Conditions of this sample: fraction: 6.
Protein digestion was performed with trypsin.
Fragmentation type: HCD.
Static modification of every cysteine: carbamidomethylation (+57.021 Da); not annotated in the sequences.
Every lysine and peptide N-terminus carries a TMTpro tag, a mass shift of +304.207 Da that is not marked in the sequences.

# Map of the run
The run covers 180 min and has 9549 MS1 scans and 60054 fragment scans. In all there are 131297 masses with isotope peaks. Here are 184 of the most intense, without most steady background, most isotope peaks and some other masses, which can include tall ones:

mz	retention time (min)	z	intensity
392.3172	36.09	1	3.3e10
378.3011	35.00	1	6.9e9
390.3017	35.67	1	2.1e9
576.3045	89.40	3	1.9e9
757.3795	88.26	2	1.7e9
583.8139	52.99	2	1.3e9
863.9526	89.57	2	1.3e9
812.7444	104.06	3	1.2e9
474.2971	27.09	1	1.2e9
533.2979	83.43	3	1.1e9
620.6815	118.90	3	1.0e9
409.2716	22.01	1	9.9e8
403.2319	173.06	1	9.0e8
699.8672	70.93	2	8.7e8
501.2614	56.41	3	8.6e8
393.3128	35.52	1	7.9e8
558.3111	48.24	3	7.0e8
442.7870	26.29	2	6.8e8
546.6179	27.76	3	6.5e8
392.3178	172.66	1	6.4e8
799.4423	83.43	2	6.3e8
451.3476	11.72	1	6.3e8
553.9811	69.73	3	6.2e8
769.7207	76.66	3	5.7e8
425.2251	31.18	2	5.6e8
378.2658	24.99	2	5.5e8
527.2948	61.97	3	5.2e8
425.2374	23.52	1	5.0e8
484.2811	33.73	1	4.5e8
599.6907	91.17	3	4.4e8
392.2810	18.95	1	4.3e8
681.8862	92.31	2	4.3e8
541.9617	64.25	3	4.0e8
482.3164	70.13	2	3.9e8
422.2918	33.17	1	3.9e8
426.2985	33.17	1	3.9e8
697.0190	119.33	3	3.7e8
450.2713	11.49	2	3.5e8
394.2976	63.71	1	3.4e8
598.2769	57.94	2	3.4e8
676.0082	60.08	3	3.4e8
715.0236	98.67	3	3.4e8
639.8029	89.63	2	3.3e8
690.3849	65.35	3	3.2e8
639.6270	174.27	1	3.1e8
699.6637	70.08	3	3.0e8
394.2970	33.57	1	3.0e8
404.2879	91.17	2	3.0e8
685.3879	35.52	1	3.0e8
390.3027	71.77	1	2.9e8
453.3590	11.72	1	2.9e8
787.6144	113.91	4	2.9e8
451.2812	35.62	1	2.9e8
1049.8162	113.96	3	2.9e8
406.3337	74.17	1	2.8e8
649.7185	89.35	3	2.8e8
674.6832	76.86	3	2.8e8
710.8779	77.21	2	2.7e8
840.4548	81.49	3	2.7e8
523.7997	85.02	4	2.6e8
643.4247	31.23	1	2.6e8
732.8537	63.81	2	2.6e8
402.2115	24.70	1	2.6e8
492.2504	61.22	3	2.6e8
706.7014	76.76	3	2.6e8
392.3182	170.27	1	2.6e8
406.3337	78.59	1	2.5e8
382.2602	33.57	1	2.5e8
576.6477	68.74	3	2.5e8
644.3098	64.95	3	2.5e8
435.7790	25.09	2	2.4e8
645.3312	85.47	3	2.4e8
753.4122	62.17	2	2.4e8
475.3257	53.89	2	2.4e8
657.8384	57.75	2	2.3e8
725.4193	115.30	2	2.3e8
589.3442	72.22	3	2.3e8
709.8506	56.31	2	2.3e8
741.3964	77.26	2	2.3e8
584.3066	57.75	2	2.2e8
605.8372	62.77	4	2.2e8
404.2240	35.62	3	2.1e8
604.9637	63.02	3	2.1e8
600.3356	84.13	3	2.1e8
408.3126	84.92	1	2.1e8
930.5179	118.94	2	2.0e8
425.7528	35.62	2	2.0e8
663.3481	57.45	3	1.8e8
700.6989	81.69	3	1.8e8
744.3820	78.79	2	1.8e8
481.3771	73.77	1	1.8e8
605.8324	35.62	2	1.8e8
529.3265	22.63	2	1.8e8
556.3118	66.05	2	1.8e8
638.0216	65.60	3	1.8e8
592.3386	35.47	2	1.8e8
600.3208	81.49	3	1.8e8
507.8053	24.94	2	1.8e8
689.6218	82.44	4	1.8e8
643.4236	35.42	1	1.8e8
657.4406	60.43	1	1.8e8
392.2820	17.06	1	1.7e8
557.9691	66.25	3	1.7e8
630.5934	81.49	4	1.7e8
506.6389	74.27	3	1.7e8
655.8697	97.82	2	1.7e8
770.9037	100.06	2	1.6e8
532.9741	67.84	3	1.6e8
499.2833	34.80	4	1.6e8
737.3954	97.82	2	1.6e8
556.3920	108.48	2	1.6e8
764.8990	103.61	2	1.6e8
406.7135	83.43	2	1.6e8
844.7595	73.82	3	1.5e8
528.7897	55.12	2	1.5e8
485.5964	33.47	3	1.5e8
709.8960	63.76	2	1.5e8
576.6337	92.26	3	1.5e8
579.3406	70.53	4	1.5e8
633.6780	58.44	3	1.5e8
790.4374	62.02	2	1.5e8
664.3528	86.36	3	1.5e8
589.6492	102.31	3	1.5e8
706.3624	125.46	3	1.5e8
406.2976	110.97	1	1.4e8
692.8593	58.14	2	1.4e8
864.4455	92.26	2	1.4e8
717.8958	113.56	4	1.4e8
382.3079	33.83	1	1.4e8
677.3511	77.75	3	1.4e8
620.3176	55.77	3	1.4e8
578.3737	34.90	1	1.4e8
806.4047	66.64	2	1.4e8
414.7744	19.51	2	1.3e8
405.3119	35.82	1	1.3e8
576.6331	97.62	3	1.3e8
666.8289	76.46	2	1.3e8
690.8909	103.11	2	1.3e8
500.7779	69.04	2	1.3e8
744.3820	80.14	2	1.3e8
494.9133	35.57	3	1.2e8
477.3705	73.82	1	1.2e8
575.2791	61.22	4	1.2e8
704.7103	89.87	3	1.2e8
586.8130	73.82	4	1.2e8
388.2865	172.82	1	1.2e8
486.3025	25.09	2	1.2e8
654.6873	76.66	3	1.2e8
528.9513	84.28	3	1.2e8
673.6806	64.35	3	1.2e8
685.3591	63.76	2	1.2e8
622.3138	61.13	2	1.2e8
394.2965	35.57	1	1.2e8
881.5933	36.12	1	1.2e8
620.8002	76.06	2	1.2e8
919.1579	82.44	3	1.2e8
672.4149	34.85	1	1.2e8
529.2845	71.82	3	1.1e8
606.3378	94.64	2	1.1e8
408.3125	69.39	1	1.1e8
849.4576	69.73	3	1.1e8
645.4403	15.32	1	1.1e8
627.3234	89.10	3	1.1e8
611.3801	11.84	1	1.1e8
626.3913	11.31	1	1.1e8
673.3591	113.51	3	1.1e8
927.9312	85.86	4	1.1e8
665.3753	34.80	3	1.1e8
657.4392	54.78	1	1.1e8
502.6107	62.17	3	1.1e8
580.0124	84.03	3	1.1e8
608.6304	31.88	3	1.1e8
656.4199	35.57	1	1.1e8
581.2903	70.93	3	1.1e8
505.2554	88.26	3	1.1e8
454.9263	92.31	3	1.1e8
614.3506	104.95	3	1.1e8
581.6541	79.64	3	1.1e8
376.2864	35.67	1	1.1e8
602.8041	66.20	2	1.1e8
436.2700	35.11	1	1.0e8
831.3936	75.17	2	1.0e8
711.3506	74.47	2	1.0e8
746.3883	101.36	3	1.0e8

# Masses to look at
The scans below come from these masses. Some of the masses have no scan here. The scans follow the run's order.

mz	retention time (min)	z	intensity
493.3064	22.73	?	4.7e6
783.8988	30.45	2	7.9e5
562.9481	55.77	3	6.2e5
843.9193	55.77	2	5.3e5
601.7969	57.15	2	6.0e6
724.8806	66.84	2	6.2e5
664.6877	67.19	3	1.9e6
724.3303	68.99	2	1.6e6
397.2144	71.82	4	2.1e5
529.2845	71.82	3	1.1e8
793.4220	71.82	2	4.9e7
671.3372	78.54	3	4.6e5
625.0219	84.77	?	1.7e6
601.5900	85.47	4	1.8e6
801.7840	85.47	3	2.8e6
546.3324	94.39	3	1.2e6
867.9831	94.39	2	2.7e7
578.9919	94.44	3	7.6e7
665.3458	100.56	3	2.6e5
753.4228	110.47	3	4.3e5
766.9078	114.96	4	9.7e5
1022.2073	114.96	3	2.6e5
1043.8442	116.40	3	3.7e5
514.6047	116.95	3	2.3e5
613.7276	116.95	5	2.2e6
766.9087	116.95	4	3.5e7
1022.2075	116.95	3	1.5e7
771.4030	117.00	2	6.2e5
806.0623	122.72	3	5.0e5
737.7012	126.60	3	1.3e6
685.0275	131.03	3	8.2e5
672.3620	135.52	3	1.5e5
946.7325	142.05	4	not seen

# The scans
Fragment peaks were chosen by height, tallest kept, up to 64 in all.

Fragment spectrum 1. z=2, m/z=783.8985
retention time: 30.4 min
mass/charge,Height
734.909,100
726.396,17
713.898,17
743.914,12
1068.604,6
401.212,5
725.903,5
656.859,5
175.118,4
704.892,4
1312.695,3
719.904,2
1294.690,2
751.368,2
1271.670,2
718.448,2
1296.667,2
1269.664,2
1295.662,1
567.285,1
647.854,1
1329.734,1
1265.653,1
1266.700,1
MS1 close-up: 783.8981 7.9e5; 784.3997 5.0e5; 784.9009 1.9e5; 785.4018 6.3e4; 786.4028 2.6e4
First choice: SAVRPSPS(+79.97)PER
Posterior probability: 65%
Other contenders: SAVRPS(+79.97)PSPER [20%]
Localization is not certain.
Interpreted peaks (first sequence): {"y1": 175.118, "y3": 401.212, "b4": 718.448, "y5-H3PO4": 567.285, "y7-H3PO4": 751.368, "b8-H3PO4": 1068.604, "b10-H3PO4": 1294.690, "b10-H3PO4 2+": 647.854, "precursor-H3PO4 2+": 734.909}

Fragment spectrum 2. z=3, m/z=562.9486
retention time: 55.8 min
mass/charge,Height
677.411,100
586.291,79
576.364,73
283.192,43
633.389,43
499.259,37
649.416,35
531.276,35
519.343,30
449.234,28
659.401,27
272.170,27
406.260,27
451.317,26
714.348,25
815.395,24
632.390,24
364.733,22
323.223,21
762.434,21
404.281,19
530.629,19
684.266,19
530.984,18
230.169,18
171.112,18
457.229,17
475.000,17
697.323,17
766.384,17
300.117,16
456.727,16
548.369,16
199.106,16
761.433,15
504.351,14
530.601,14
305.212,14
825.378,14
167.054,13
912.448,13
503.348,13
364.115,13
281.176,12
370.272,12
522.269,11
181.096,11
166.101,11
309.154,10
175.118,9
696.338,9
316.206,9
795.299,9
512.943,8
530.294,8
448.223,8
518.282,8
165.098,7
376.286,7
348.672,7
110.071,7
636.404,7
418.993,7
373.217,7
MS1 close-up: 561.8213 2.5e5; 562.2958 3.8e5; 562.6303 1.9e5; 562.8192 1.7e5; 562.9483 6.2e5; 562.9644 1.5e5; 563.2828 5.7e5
First choice: TLGTPTQSGS(+79.97)TPR
Posterior probability: 90%
Other contenders: TLGTPTQSGST(+79.97)PR [10%]
Localization is not certain.
Interpreted peaks (first sequence): {"y1": 175.118, "y2": 272.170, "y3": 373.217, "y6": 684.266, "b1": 406.260, "b2": 519.343, "b3": 576.364, "b4": 677.411, "y5-H3PO4": 499.259, "y6-H3PO4": 586.291, "y7-H3PO4": 714.348, "y7-NH3": 795.299, "y8-H3PO4": 815.395, "y9-H3PO4": 912.448, "y9-H3PO4 2+": 456.727, "b4-H2O": 659.401, "a3": 548.369, "a4": 649.416, "precursor-H3PO4 3+": 530.294, "internal LG": 171.112, "internal TP-H2O": 181.096, "internal TP": 199.106, "whole tag": 305.212, "y9-H3PO4 2+ isotope": 457.229}

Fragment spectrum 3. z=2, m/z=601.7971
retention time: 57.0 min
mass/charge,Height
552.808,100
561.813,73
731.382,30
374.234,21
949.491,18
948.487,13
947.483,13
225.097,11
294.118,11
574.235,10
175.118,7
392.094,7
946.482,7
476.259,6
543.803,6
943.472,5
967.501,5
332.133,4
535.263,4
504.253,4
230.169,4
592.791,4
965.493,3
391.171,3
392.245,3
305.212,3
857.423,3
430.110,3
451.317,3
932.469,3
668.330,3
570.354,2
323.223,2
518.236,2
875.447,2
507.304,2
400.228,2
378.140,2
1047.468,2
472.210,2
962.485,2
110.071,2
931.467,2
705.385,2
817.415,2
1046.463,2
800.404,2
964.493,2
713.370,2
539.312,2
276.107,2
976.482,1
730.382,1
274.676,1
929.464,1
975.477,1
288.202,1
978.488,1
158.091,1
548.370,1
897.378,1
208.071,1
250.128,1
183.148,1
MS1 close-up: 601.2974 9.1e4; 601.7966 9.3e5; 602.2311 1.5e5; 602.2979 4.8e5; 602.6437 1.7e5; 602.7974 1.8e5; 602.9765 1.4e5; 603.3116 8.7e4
First choice: S(+79.97)PVCSLR
Posterior probability: 99%
Interpreted peaks: {"y1": 175.118, "y2": 288.202, "y4": 535.263, "y6": 731.382, "b1": 472.210, "b3": 668.330, "y1-NH3": 158.091, "y4-NH3": 518.236, "y6-H2O": 713.370, "b3-H3PO4": 570.354, "b4-H3PO4": 730.382, "b5-H3PO4": 817.415, "b5-H2O": 897.378, "precursor-H3PO4 2+": 552.808, "precursor-H2O 2+": 592.791, "whole tag": 305.212}

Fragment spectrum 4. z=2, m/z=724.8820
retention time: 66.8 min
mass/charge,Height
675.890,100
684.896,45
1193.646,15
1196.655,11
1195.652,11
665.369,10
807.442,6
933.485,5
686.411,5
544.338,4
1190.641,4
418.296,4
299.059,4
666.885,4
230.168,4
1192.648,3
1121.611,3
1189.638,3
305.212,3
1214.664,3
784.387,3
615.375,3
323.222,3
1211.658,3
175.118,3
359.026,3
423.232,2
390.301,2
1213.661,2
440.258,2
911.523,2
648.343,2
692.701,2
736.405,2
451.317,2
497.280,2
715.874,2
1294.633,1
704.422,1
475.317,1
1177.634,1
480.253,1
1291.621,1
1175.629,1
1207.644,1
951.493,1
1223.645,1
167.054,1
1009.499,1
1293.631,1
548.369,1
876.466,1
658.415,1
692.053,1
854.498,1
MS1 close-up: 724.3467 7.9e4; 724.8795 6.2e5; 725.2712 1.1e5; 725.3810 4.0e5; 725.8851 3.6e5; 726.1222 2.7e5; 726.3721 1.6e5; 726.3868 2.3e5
First choice: LGS(+79.97)AAPAGPPAR
Posterior probability: 99%
Interpreted peaks: {"y1": 175.118, "y4": 440.258, "y5": 497.280, "y7": 665.369, "y8": 736.405, "y9": 807.442, "b1": 418.296, "b2": 475.317, "b5": 784.387, "b8": 1009.499, "y4-NH3": 423.232, "y5-NH3": 480.253, "y7-NH3": 648.343, "y10-H3PO4": 876.466, "y11-H3PO4": 933.485, "b3-H3PO4": 544.338, "b4-H3PO4": 615.375, "b5-H3PO4": 686.411, "b7-H3PO4": 854.498, "b8-H3PO4": 911.523, "a1": 390.301, "precursor-H3PO4 2+": 675.890, "precursor-H2O 2+": 715.874, "whole tag": 305.212}

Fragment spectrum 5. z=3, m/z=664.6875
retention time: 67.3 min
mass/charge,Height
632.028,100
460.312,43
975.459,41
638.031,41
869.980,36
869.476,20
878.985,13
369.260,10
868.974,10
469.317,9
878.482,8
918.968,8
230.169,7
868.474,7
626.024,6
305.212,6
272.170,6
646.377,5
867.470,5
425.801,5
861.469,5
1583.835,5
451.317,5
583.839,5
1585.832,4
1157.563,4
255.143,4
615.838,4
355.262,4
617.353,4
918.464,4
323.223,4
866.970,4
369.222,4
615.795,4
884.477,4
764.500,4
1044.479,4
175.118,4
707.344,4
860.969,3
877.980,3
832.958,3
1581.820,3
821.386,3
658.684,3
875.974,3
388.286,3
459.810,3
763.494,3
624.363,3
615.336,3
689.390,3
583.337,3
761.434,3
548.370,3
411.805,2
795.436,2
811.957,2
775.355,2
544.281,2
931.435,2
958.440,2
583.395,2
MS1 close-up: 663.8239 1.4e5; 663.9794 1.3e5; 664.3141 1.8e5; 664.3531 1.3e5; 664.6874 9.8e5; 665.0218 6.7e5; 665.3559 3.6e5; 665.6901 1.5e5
First choice: KIS(+79.97)PGNYGNTPR
Posterior probability: 99%
Interpreted peaks: {"y1": 175.118, "y2": 272.170, "y5": 544.281, "y6": 707.344, "y7": 821.386, "y9": 975.459, "b1 2+": 369.260, "b2 2+": 425.801, "y2-NH3": 255.143, "y9-NH3": 958.440, "y10-H3PO4": 1044.479, "y11-H3PO4": 1157.563, "b3-H3PO4 2+": 460.312, "b9-H3PO4 2+": 761.434, "b10-H3PO4 2+": 811.957, "precursor-H3PO4 3+": 632.028, "precursor-H2O 3+": 658.684, "whole tag": 305.212}

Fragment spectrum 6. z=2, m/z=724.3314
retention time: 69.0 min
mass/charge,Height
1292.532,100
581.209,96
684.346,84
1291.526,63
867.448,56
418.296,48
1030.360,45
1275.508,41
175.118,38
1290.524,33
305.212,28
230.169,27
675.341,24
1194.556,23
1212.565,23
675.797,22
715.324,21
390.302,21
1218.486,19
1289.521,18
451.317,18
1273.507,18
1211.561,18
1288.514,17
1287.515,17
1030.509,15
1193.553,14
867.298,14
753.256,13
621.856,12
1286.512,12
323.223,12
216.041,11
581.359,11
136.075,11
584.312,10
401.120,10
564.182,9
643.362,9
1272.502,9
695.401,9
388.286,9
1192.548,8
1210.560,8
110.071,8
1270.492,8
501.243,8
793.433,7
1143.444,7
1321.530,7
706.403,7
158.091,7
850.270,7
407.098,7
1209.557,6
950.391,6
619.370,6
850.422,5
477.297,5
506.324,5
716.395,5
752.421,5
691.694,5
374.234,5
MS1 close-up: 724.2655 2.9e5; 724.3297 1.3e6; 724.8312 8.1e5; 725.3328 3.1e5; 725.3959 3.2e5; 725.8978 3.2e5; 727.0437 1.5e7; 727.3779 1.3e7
First choice: IYNGDYY(+79.97)R
Posterior probability: 99%
Interpreted peaks: {"y1": 175.118, "y3": 581.209, "y5": 753.256, "y6": 867.298, "y7": 1030.360, "b1": 418.296, "b2": 581.359, "b3": 695.401, "b4": 752.421, "b5": 867.448, "b6": 1030.509, "y1-NH3": 158.091, "y2-NH3": 401.120, "y3-NH3": 564.182, "y6-NH3": 850.270, "b5-NH3": 850.422, "a1": 390.302, "precursor-H3PO4 2+": 675.341, "precursor-H2O 2+": 715.324, "imm. Y": 136.075, "imm. Y(ph)": 216.041, "whole tag": 305.212}

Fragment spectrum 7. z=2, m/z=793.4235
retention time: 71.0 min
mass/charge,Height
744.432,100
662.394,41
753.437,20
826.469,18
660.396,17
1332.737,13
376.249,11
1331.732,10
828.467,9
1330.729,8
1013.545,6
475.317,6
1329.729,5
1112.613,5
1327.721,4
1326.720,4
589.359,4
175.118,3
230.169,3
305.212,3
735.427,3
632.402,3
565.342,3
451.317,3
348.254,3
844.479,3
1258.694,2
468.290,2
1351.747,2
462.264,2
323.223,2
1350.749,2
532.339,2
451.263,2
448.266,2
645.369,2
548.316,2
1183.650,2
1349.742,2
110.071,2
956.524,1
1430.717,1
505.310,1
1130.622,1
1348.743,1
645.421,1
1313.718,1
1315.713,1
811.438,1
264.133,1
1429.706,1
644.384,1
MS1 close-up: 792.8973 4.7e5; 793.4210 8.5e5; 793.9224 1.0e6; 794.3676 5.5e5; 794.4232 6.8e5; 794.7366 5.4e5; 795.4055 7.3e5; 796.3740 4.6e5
First choice: AVGGAPS(+79.97)PPPPVR
Posterior probability: 99%
Interpreted peaks: {"y1": 175.118, "y4": 468.290, "y5": 565.342, "y6": 662.394, "b1": 376.249, "b2": 475.317, "b3": 532.339, "b4": 589.359, "b5": 660.396, "y4-NH3": 451.263, "y5-NH3": 548.316, "y6-NH3": 645.369, "y8-H3PO4": 828.467, "y10-H3PO4": 956.524, "y11-H3PO4": 1013.545, "y12-H3PO4": 1112.613, "b7-H3PO4": 826.469, "a1": 348.254, "a5": 632.402, "precursor-H3PO4 2+": 744.432, "whole tag": 305.212}

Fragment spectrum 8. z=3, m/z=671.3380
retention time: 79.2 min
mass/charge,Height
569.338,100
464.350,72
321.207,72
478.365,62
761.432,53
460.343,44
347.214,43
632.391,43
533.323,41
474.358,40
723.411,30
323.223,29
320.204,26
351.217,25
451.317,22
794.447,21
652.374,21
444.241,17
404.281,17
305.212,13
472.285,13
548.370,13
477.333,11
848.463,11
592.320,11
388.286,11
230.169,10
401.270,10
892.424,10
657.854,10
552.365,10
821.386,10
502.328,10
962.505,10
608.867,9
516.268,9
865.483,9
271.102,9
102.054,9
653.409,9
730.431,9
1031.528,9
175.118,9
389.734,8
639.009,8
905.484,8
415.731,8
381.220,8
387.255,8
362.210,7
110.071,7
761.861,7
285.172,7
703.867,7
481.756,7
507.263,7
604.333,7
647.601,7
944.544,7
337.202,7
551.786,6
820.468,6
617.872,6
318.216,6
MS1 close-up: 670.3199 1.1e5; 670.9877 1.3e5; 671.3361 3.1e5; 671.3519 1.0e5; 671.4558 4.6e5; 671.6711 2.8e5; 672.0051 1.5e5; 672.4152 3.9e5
First choice: VEVESGGSAAAT(+79.97)PPLSR
Posterior probability: 99%
Interpreted peaks: {"y1": 175.118, "y4": 472.285, "y5": 569.338, "y5 2+": 285.172, "y7": 821.386, "y8": 892.424, "b1": 404.281, "b2": 533.323, "b3": 632.391, "b4": 761.432, "b5": 848.463, "b6": 905.484, "b7": 962.505, "y6-H3PO4": 652.374, "y7-H3PO4": 723.411, "y7-H3PO4 2+": 362.210, "y8-H3PO4": 794.447, "y9-H3PO4": 865.483, "b8-H2O": 1031.528, "a5": 820.468, "imm. E": 102.054, "whole tag": 305.212}

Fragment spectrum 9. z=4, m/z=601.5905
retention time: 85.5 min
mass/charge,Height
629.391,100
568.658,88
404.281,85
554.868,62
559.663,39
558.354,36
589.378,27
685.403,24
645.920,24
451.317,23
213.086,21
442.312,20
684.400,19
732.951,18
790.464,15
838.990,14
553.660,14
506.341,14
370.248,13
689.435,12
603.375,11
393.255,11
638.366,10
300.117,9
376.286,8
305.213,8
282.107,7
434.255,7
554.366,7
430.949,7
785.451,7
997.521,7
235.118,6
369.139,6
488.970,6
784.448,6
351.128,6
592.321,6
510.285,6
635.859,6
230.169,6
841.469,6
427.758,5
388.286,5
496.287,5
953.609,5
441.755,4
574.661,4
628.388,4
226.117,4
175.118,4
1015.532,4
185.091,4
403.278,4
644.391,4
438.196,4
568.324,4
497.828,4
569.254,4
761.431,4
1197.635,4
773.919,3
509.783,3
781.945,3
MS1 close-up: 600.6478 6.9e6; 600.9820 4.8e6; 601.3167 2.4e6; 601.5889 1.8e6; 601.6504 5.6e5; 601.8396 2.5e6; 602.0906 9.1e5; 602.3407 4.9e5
First choice: VPGAPDSSLS(+79.97)PQKK
Posterior probability: 99%
Interpreted peaks: {"y1": 451.317, "y2 2+": 442.312, "y3 2+": 506.341, "y4 2+": 554.868, "y4 3+": 370.248, "y5 2+": 638.366, "y8 2+": 781.945, "y10 3+": 592.321, "b1": 404.281, "b3": 558.354, "b4": 629.391, "b6": 841.469, "b8": 1015.532, "y3-NH3 2+": 497.828, "y5-H3PO4 2+": 589.378, "y6-H3PO4 2+": 645.920, "y7-H3PO4 2+": 689.435, "y8-H3PO4 2+": 732.951, "y9-H3PO4 2+": 790.464, "y10-H3PO4 2+": 838.990, "b8-H2O": 997.521, "b10-H3PO4": 1197.635, "a1": 376.286, "internal PD-CO": 185.091, "internal PD": 213.086, "internal PQ": 226.117, "internal PDS-H2O": 282.107, "internal PDS": 300.117, "internal PGAPD": 438.196, "whole tag": 305.213}

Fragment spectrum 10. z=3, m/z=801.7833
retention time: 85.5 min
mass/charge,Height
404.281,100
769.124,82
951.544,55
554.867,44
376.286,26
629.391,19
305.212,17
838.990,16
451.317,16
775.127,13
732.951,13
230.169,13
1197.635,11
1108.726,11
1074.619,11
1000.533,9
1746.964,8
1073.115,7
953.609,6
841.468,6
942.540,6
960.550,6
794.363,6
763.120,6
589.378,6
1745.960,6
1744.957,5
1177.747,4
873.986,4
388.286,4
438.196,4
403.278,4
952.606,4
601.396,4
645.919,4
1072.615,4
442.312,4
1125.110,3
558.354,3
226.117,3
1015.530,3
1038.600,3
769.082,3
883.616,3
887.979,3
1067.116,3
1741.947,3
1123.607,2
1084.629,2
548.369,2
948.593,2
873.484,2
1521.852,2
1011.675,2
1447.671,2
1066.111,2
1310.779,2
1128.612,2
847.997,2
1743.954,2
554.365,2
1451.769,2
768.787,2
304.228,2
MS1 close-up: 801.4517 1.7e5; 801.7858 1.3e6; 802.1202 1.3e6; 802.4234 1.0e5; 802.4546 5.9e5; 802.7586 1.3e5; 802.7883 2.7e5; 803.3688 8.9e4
Same neutral mass as scan 9, in a different charge state and at about the same time. Shared peaks include that scan's b1, b3, b4, b6, b8, y1, y2 2+ and y4 2+.
First choice: VPGAPDSSLS(+79.97)PQKK
Posterior probability: 99%
Interpreted peaks: {"y1": 451.317, "y2": 883.616, "y2 2+": 442.312, "y3": 1011.675, "y4": 1108.726, "y4 2+": 554.867, "y10 2+": 887.979, "y13 2+": 1000.533, "b1": 404.281, "b3": 558.354, "b4": 629.391, "b6": 841.468, "b8": 1015.530, "b9": 1128.612, "y5-H3PO4": 1177.747, "y5-H3PO4 2+": 589.378, "y6-H3PO4 2+": 645.919, "y8-H3PO4 2+": 732.951, "y10-H3PO4 2+": 838.990, "y13-H3PO4 2+": 951.544, "b10-H3PO4": 1197.635, "a1": 376.286, "a4": 601.396, "precursor-H3PO4 3+": 769.124, "internal PQ": 226.117, "internal PGAPD": 438.196, "whole tag": 305.212}

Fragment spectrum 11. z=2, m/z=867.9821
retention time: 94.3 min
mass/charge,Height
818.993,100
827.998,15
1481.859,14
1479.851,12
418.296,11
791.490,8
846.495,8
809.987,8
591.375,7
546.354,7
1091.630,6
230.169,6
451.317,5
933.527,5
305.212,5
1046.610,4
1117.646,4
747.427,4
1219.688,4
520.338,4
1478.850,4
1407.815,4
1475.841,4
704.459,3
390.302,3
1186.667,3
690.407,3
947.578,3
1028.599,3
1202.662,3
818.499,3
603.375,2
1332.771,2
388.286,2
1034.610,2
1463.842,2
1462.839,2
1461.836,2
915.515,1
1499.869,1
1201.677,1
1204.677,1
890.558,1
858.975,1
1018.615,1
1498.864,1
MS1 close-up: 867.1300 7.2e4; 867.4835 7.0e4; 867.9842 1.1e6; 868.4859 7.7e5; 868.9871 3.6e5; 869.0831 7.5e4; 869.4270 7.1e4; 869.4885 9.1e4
First choice: LQGSGVSLAS(+79.97)K
Posterior probability: 99%
Interpreted peaks: {"y1": 451.317, "b1": 418.296, "b2": 546.354, "b3": 603.375, "b4": 690.407, "b5": 747.427, "b6": 846.495, "b7": 933.527, "b8": 1046.610, "b9": 1117.646, "y2-H3PO4": 520.338, "y3-H3PO4": 591.375, "y4-H3PO4": 704.459, "y5-H3PO4": 791.490, "y6-H3PO4": 890.558, "y7-H3PO4": 947.578, "y8-H3PO4": 1034.610, "y9-H3PO4": 1091.630, "y10-H3PO4": 1219.688, "b7-H2O": 915.515, "b8-H2O": 1028.599, "b10-H3PO4": 1186.667, "a1": 390.302, "a6": 818.499, "a8": 1018.615, "precursor-H3PO4 2+": 818.993, "precursor-H2O 2+": 858.975, "whole tag": 305.212}

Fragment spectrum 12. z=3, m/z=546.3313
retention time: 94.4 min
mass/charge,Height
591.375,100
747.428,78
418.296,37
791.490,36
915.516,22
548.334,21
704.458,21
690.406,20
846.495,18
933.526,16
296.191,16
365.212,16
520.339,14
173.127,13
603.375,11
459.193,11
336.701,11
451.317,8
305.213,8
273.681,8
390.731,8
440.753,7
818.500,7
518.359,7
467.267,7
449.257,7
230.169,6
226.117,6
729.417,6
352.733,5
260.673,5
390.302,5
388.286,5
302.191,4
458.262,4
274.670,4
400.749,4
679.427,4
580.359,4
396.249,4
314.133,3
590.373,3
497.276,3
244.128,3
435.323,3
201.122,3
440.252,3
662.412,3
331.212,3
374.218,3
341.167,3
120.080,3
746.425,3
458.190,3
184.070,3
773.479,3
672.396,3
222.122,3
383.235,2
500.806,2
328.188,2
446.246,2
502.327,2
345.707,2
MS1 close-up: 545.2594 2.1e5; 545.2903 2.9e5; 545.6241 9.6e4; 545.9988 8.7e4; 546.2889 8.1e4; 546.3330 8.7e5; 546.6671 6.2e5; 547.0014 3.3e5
Compared with scan 11, this peptide measures about 97.98 Da lighter. Recurring here: scan 11's b1, b3, b4, b5, b6, b7 and y1.
First choice: LQGSGVSLAS(-18.01)K
Posterior probability: 90%
Interpreted peaks: {"y1": 451.317, "y2": 520.339, "y2 2+": 260.673, "y3": 591.375, "y3 2+": 296.191, "y4": 704.458, "y4 2+": 352.733, "y5": 791.490, "y5 2+": 396.249, "b1": 418.296, "b3": 603.375, "b4": 690.406, "b5": 747.428, "b6": 846.495, "b7": 933.526, "y2-H2O": 502.327, "y5-H2O": 773.479, "b4-H2O": 672.396, "b5-H2O": 729.417, "b7-H2O": 915.516, "a1": 390.302, "a2": 518.359, "a4": 662.412, "a6": 818.500, "internal SL-CO": 173.127, "internal SL": 201.122, "internal SGV-H2O": 226.117, "internal SGV": 244.128, "whole tag": 305.213}

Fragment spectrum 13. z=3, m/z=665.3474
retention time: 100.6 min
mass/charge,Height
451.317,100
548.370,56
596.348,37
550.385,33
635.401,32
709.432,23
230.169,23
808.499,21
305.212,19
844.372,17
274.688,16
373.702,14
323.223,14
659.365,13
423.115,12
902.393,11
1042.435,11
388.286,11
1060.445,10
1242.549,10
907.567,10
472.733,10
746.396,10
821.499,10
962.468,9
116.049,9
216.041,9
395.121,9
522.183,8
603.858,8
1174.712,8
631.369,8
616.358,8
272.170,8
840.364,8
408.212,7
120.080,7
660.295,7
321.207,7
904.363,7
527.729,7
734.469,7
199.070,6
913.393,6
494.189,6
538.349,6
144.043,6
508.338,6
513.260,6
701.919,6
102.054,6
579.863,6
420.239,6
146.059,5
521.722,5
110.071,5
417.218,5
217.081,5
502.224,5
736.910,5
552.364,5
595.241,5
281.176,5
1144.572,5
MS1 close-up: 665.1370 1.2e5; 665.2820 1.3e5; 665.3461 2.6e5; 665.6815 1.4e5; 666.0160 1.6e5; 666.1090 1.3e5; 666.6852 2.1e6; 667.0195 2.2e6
First choice: SGS(+79.97)LDSELSVSPK
Posterior probability: 60%
Other contenders: S(+79.97)GSLDSELSVSPK [35%]
Localization is not certain.
Interpreted peaks (first sequence): {"y1": 451.317, "y2": 548.370, "y2 2+": 274.688, "y3": 635.401, "y4": 734.469, "y5": 821.499, "b5": 844.372, "b7": 1060.445, "b4-H3PO4": 631.369, "b5-H3PO4": 746.396, "b6-H2O": 913.393, "b7-H3PO4": 962.468, "b7-H2O": 1042.435, "b9-H2O": 1242.549, "imm. E": 102.054, "whole tag": 305.212}

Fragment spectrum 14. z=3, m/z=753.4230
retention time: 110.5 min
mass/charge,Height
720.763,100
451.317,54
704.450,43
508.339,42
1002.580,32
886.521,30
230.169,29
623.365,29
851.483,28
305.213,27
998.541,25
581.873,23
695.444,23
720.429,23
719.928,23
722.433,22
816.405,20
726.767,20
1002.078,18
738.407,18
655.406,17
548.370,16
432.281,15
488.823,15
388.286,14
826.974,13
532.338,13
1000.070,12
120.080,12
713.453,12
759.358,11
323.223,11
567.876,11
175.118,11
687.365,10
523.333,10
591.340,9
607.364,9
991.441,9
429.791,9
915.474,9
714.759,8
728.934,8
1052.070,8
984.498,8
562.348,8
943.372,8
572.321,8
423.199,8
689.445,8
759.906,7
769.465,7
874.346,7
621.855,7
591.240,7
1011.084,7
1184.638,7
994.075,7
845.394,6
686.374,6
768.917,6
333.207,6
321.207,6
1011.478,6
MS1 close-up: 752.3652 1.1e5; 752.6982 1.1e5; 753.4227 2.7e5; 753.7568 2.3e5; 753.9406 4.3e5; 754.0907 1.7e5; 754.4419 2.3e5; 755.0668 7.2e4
First choice: KGS(+79.97)ISVFEVDGK
Posterior probability: 98%
Interpreted peaks: {"y1": 451.317, "y2": 508.339, "y3": 623.365, "y4": 722.433, "y5": 851.483, "y6": 998.541, "y8": 1184.638, "b8 2+": 768.917, "b3-H3PO4 2+": 432.281, "b4-H3PO4 2+": 488.823, "b5-H3PO4 2+": 532.338, "b5-H2O 2+": 572.321, "b6-H3PO4 2+": 581.873, "b6-H2O 2+": 621.855, "b7-H3PO4 2+": 655.406, "b8-H3PO4 2+": 719.928, "b8-H2O 2+": 759.906, "b9-H3PO4 2+": 769.465, "b10-H3PO4 2+": 826.974, "precursor-H3PO4 3+": 720.763, "imm. F": 120.080, "whole tag": 305.213, "b8-H3PO4 2+ isotope": 720.429}

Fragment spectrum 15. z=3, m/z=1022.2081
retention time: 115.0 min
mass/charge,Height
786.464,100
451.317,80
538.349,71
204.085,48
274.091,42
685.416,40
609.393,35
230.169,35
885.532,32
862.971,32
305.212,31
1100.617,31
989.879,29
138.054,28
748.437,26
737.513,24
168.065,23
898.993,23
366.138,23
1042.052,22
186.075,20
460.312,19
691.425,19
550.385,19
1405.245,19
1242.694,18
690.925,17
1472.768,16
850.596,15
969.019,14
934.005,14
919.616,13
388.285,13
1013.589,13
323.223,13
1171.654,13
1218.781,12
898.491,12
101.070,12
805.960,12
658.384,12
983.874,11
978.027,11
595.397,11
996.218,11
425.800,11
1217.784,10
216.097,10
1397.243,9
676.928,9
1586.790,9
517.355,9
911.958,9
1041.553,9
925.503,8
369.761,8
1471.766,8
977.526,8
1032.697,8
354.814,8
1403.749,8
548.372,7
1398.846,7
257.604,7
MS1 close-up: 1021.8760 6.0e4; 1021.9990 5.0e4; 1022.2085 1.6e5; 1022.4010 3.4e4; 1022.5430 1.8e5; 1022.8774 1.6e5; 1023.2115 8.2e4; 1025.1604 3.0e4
First choice: KLS(+79.97)IGQYDNDAASQVTFSK
Posterior probability: 99%
Interpreted peaks: {"y1": 451.317, "y2": 538.349, "y3": 685.416, "y4": 786.464, "y5": 885.532, "y6": 1013.589, "y7": 1100.617, "y8": 1171.654, "y9": 1242.694, "y11": 1471.766, "y12": 1586.790, "b1": 737.513, "b2": 850.596, "b2 2+": 425.800, "b6 2+": 658.384, "b10 2+": 911.958, "b3-H3PO4": 919.616, "b3-H3PO4 2+": 460.312, "b4-H3PO4": 1032.697, "b6-H3PO4": 1217.784, "b6-H3PO4 2+": 609.393, "b7-H3PO4 2+": 690.925, "b8-H3PO4 2+": 748.437, "b10-H3PO4 2+": 862.971, "b11-H3PO4 2+": 898.491, "b12-H3PO4 2+": 934.005, "b13-H3PO4 2+": 977.526, "b14-H3PO4 2+": 1041.553, "internal SQ": 216.097, "imm. Q": 101.070, "whole tag": 305.212, "b7-H3PO4 2+ isotope": 691.425, "b11-H3PO4 2+ isotope": 898.993, "b13-H3PO4 2+ isotope": 978.027, "b6-H3PO4 isotope": 1218.781}

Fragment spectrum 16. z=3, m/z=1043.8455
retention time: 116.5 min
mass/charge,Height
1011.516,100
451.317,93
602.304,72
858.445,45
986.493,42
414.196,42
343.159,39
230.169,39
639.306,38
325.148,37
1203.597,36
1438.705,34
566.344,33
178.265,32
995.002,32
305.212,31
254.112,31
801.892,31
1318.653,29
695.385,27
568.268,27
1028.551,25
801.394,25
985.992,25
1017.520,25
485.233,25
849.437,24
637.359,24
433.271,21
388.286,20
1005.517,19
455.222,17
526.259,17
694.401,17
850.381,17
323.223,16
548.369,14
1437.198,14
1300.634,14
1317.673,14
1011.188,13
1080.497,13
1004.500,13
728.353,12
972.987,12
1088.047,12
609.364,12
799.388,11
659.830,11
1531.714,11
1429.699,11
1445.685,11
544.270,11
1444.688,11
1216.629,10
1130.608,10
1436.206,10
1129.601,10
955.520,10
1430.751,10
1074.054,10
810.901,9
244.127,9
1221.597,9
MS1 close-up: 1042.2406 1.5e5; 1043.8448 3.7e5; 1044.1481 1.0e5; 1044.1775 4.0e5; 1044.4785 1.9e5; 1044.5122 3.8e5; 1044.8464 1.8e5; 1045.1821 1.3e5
First choice: QGFPDRES(+79.97)PVSDLTSTGLYQDK picked at isotope +1
Posterior probability: 75%
Other contenders: QGFPDRESPVS(+79.97)DLTSTGLYQDK picked at isotope +1 [10%]
Localization is not certain.
Interpreted peaks (first sequence): {"y1": 451.317, "y2": 566.344, "y3": 694.401, "b1": 433.271, "b3": 637.359, "b5": 849.437, "b12 2+": 850.381, "b8-H3PO4": 1203.597, "b8-H3PO4 2+": 602.304, "b12-H3PO4 2+": 801.394, "a3": 609.364, "whole tag": 305.212, "b12-H3PO4 2+ isotope": 801.892}

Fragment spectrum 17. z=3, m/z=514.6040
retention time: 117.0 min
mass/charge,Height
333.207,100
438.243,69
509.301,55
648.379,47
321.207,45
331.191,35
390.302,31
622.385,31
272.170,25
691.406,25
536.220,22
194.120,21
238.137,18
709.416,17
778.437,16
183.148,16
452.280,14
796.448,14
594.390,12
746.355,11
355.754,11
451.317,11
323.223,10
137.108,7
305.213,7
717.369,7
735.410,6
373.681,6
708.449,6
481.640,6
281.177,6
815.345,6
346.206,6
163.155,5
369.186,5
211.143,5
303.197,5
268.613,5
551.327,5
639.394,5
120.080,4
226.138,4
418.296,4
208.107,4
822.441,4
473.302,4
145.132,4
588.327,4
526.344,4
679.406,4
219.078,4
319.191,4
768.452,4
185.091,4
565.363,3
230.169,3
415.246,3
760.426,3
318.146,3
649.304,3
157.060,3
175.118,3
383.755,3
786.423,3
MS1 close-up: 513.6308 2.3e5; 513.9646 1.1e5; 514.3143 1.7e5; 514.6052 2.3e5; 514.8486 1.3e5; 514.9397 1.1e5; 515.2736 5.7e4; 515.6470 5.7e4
First choice: FGLSSPLPS(+79.97)PR
Posterior probability: 98%
Interpreted peaks: {"y1": 175.118, "y2": 272.170, "y4": 536.220, "y4 2+": 268.613, "y5": 649.304, "y6": 746.355, "y6 2+": 373.681, "b1": 452.280, "b2": 509.301, "b3": 622.385, "b4": 709.416, "b5": 796.448, "y4-H3PO4": 438.243, "y5-H3PO4": 551.327, "y6-H3PO4": 648.379, "y7-H3PO4": 735.410, "y8-H3PO4": 822.441, "b4-H2O": 691.406, "b5-H2O": 778.437, "a3": 594.390, "a5": 768.452, "internal PL-CO": 183.148, "internal SP": 185.091, "internal PL": 211.143, "imm. F": 120.080, "whole tag": 305.213}

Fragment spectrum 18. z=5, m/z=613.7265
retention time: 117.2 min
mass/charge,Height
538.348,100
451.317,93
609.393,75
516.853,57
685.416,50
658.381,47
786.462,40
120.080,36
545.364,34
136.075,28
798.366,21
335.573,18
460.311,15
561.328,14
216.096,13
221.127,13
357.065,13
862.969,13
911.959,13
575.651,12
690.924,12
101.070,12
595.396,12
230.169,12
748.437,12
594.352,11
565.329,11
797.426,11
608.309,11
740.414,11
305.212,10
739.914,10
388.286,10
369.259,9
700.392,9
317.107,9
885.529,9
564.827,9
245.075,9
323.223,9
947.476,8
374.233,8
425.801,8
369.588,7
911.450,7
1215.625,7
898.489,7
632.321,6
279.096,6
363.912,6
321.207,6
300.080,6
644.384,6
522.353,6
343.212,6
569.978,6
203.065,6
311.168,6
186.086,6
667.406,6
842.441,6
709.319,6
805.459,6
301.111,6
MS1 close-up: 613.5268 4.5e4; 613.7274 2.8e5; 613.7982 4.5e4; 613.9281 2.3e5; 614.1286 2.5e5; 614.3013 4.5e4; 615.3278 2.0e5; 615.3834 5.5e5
The same neutral mass as scan 15, at another charge, but 2 min later. The peaks in common include that scan's b2 2+, b6 2+, b10 2+, y1, y2, y3, y4 and y5.
First choice: KLS(+79.97)IGQYDNDAASQVTFSK
Posterior probability: 99%
Interpreted peaks: {"y1": 451.317, "y2": 538.348, "y3": 685.416, "y3 2+": 343.212, "y4": 786.462, "y5": 885.529, "b1 2+": 369.259, "b2 2+": 425.801, "b5 2+": 594.352, "b6 2+": 658.381, "b7 2+": 739.914, "b8 2+": 797.426, "b10 2+": 911.959, "b11 2+": 947.476, "y3-H2O": 667.406, "b3-H3PO4 2+": 460.311, "b4-H3PO4 2+": 516.853, "b5-H3PO4 2+": 545.364, "b6-H3PO4 2+": 609.393, "b7-H3PO4 2+": 690.924, "b8-H3PO4 2+": 748.437, "b9-H3PO4 2+": 805.459, "b10-H3PO4 2+": 862.969, "b11-H3PO4 2+": 898.489, "internal GQ": 186.086, "internal SQ": 216.096, "internal YD": 279.096, "internal NDA": 301.111, "imm. Q": 101.070, "imm. F": 120.080, "imm. Y": 136.075, "whole tag": 305.212, "b7 2+ isotope": 740.414}

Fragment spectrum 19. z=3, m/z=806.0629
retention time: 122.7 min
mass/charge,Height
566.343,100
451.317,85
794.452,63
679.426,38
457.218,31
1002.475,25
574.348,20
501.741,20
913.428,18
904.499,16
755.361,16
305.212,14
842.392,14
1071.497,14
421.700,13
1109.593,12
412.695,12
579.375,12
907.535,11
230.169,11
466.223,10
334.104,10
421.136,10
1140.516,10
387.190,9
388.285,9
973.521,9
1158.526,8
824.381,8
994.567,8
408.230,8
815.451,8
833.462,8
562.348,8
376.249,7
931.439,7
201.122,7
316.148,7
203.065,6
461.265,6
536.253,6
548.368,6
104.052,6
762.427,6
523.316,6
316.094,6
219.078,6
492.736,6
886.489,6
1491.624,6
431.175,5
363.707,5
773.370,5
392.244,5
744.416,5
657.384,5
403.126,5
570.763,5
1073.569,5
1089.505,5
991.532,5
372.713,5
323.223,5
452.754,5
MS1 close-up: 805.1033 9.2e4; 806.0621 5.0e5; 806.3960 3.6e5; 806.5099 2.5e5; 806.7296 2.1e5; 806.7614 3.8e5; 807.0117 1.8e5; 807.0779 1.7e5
First choice: SS(+79.97)ITSAASSMDSLDIDK
Posterior probability: 95%
Interpreted peaks: {"y1": 451.317, "y2": 566.343, "y3": 679.426, "y4": 794.452, "y5": 907.535, "y6": 994.567, "y7": 1109.593, "b1": 392.244, "b4": 773.370, "b6": 931.439, "b7": 1002.475, "b8": 1089.505, "b2-H3PO4": 461.265, "b3-H3PO4": 574.348, "b4-H2O": 755.361, "b5-H3PO4": 762.427, "b5-H2O": 842.392, "b6-H3PO4": 833.462, "b6-H2O": 913.428, "b7-H3PO4": 904.499, "b8-H3PO4": 991.532, "b8-H2O": 1071.497, "b9-H2O": 1158.526, "b12-H2O": 1491.624, "internal SL": 201.122, "internal DS": 203.065, "internal SM": 219.078, "internal SMD-H2O": 316.094, "internal DSL": 316.148, "internal SMD": 334.104, "internal SSMD": 421.136, "internal DSLD": 431.175, "imm. M": 104.052, "whole tag": 305.212}

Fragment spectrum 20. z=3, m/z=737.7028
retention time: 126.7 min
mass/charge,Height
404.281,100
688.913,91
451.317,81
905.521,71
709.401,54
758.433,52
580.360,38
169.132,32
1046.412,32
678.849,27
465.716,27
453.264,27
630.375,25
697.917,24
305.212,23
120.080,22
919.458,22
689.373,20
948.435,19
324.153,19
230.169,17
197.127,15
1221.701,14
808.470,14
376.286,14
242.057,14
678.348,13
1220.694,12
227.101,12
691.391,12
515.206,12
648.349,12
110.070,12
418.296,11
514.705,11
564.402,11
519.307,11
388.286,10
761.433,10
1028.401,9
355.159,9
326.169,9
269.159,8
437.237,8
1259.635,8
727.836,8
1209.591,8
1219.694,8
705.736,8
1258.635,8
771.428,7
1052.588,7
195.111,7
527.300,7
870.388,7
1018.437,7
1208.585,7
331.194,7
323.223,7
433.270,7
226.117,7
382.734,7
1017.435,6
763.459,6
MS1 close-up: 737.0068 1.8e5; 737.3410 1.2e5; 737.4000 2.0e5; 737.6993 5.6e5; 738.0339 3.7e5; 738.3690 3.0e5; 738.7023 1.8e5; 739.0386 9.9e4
First choice: VPEQPPELPQLDS(+79.97)QHL
Posterior probability: 75%
Interpreted peaks: {"y2": 269.159, "y8": 1017.435, "b1": 404.281, "b3": 630.375, "b4": 758.433, "y8-H3PO4": 919.458, "y11-H3PO4": 1258.635, "y12-H3PO4 2+": 678.348, "a1": 376.286, "internal PPE": 324.153, "internal PEQ": 355.159, "internal PPEL": 437.237, "imm. H": 110.070, "whole tag": 305.212, "y8 isotope": 1018.437, "y11-H3PO4 isotope": 1259.635}

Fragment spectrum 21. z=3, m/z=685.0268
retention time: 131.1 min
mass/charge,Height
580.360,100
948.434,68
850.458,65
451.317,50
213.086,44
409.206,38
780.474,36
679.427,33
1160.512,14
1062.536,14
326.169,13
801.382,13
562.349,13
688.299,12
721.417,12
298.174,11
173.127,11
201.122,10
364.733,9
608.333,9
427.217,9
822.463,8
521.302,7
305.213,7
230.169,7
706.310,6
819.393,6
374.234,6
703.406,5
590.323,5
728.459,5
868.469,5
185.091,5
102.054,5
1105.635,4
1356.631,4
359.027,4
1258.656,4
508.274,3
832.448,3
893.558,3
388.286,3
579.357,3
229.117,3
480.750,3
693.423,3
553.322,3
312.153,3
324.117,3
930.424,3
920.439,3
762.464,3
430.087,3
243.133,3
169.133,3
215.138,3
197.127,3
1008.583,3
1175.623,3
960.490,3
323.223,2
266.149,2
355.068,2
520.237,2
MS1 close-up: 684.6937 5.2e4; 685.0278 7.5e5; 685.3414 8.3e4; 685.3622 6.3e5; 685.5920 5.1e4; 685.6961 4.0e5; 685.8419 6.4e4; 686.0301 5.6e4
First choice: S(+79.97)FSLEPDITVEK
Posterior probability: 98%
Interpreted peaks: {"y1": 451.317, "y2": 580.360, "y3": 679.427, "y4": 780.474, "y5": 893.558, "y6": 1008.583, "y7": 1105.635, "y7 2+": 553.322, "b3": 706.310, "b4": 819.393, "b5": 948.434, "b7": 1160.512, "y2-H2O": 562.349, "y4-H2O": 762.464, "b2-H3PO4": 521.302, "b3-H3PO4": 608.333, "b3-H2O": 688.299, "b4-H3PO4": 721.417, "b4-H2O": 801.382, "b5-H3PO4": 850.458, "b5-H2O": 930.424, "b7-H3PO4": 1062.536, "b8-H3PO4": 1175.623, "b9-H2O": 1356.631, "a5": 920.439, "internal SL-CO": 173.127, "internal PD-CO": 185.091, "internal IT-H2O": 197.127, "internal SL": 201.122, "internal PD": 213.086, "internal IT": 215.138, "internal DI": 229.117, "internal LE": 243.133, "internal PDI": 326.169, "internal SLEP": 427.217, "imm. E": 102.054, "whole tag": 305.213}

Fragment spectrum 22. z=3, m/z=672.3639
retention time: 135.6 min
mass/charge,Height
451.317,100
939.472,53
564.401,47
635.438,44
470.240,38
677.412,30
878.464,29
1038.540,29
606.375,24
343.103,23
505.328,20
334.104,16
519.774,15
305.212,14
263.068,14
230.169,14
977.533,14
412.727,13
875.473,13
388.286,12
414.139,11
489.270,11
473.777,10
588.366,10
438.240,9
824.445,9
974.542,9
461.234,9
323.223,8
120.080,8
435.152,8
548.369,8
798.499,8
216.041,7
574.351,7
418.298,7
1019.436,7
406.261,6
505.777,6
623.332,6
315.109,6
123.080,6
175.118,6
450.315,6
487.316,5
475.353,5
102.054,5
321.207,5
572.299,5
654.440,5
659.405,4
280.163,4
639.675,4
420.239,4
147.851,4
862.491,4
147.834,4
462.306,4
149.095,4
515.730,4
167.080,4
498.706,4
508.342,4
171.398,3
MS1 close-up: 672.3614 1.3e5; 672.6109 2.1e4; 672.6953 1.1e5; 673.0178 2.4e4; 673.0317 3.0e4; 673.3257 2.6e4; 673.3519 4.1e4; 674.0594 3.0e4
First choice: TVTAM(+15.99)DVVY(+79.97)ALK
Posterior probability: 99%
Interpreted peaks: {"y1": 451.317, "y2": 564.401, "y3": 635.438, "y4": 878.464, "y5": 977.533, "y5 2+": 489.270, "b1": 406.261, "b2": 505.328, "b3": 606.375, "b4": 677.412, "b5": 824.445, "b6": 939.472, "b7": 1038.540, "b2-H2O": 487.316, "b3-H2O": 588.366, "b4-H2O": 659.405, "b6-CH4SO": 875.473, "b7-CH4SO": 974.542, "internal M(+15.99)D": 263.068, "internal VY(+79.97)-CO": 315.109, "internal AM(+15.99)D": 334.104, "internal VY(+79.97)": 343.103, "internal VY(+79.97)A": 414.139, "internal TAM(+15.99)D": 435.152, "imm. Y(ph)": 216.041, "whole tag": 305.212}

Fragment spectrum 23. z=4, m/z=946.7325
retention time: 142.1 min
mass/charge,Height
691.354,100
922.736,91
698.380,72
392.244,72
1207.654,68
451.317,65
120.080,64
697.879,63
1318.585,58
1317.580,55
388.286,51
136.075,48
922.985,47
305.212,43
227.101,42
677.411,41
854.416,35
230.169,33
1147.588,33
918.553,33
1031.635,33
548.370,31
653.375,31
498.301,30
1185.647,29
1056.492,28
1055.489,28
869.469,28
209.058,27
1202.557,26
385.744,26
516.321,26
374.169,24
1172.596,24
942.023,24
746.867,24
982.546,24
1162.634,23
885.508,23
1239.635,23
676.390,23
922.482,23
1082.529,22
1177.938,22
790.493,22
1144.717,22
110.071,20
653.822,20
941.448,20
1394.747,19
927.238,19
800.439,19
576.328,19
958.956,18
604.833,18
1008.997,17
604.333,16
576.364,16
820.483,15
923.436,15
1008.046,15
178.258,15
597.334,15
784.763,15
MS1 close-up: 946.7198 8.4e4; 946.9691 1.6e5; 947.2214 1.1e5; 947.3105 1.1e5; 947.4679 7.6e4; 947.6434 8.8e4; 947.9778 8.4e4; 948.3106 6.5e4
First choice: SALTIQLIQNHFVDEYDPT(+79.97)IEDSYRK
Posterior probability: 90%
Interpreted peaks: {"y1": 451.317, "y3 2+": 385.744, "y9 2+": 746.867, "b1": 392.244, "b3": 576.364, "b4": 677.411, "b5": 790.493, "b6": 918.553, "b7": 1031.635, "b8": 1144.717, "b13 2+": 885.508, "y9-H3PO4": 1394.747, "y9-H3PO4 2+": 697.879, "y13-H3PO4 2+": 958.956, "a3": 548.370, "imm. H": 110.071, "imm. F": 120.080, "imm. Y": 136.075, "whole tag": 305.212, "y9-H3PO4 2+ isotope": 698.380}

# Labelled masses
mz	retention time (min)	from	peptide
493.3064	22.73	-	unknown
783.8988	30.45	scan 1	SAVRPSPS(+79.97)PER (site uncertain)
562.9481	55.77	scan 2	TLGTPTQSGS(+79.97)TPR (site uncertain)
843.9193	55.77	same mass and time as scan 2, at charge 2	TLGTPTQSGS(+79.97)TPR (site uncertain)
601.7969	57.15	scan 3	S(+79.97)PVCSLR
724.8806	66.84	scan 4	LGS(+79.97)AAPAGPPAR
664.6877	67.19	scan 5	KIS(+79.97)PGNYGNTPR
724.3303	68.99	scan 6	IYNGDYY(+79.97)R
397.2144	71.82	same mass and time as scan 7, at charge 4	AVGGAPS(+79.97)PPPPVR
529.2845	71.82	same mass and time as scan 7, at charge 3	AVGGAPS(+79.97)PPPPVR
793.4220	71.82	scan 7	AVGGAPS(+79.97)PPPPVR
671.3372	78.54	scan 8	VEVESGGSAAAT(+79.97)PPLSR
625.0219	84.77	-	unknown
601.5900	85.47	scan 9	VPGAPDSSLS(+79.97)PQKK
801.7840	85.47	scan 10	VPGAPDSSLS(+79.97)PQKK
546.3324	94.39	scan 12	LQGSGVSLAS(-18.01)K
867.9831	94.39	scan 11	LQGSGVSLAS(+79.97)K
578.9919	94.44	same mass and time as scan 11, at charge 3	LQGSGVSLAS(+79.97)K
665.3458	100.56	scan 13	SGS(+79.97)LDSELSVSPK (site uncertain)
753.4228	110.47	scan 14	KGS(+79.97)ISVFEVDGK
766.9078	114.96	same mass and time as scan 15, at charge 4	KLS(+79.97)IGQYDNDAASQVTFSK
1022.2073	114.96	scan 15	KLS(+79.97)IGQYDNDAASQVTFSK
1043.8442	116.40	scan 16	QGFPDRES(+79.97)PVSDLTSTGLYQDK picked at isotope +1 (site uncertain)
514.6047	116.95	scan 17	FGLSSPLPS(+79.97)PR
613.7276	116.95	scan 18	KLS(+79.97)IGQYDNDAASQVTFSK
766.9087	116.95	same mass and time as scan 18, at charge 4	KLS(+79.97)IGQYDNDAASQVTFSK
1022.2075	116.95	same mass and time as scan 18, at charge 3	KLS(+79.97)IGQYDNDAASQVTFSK
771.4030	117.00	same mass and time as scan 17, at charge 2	FGLSSPLPS(+79.97)PR
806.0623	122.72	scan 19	SS(+79.97)ITSAASSMDSLDIDK
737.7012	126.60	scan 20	VPEQPPELPQLDS(+79.97)QHL (uncertain)
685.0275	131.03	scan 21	S(+79.97)FSLEPDITVEK
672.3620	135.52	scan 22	TVTAM(+15.99)DVVY(+79.97)ALK
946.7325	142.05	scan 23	SALTIQLIQNHFVDEYDPT(+79.97)IEDSYRK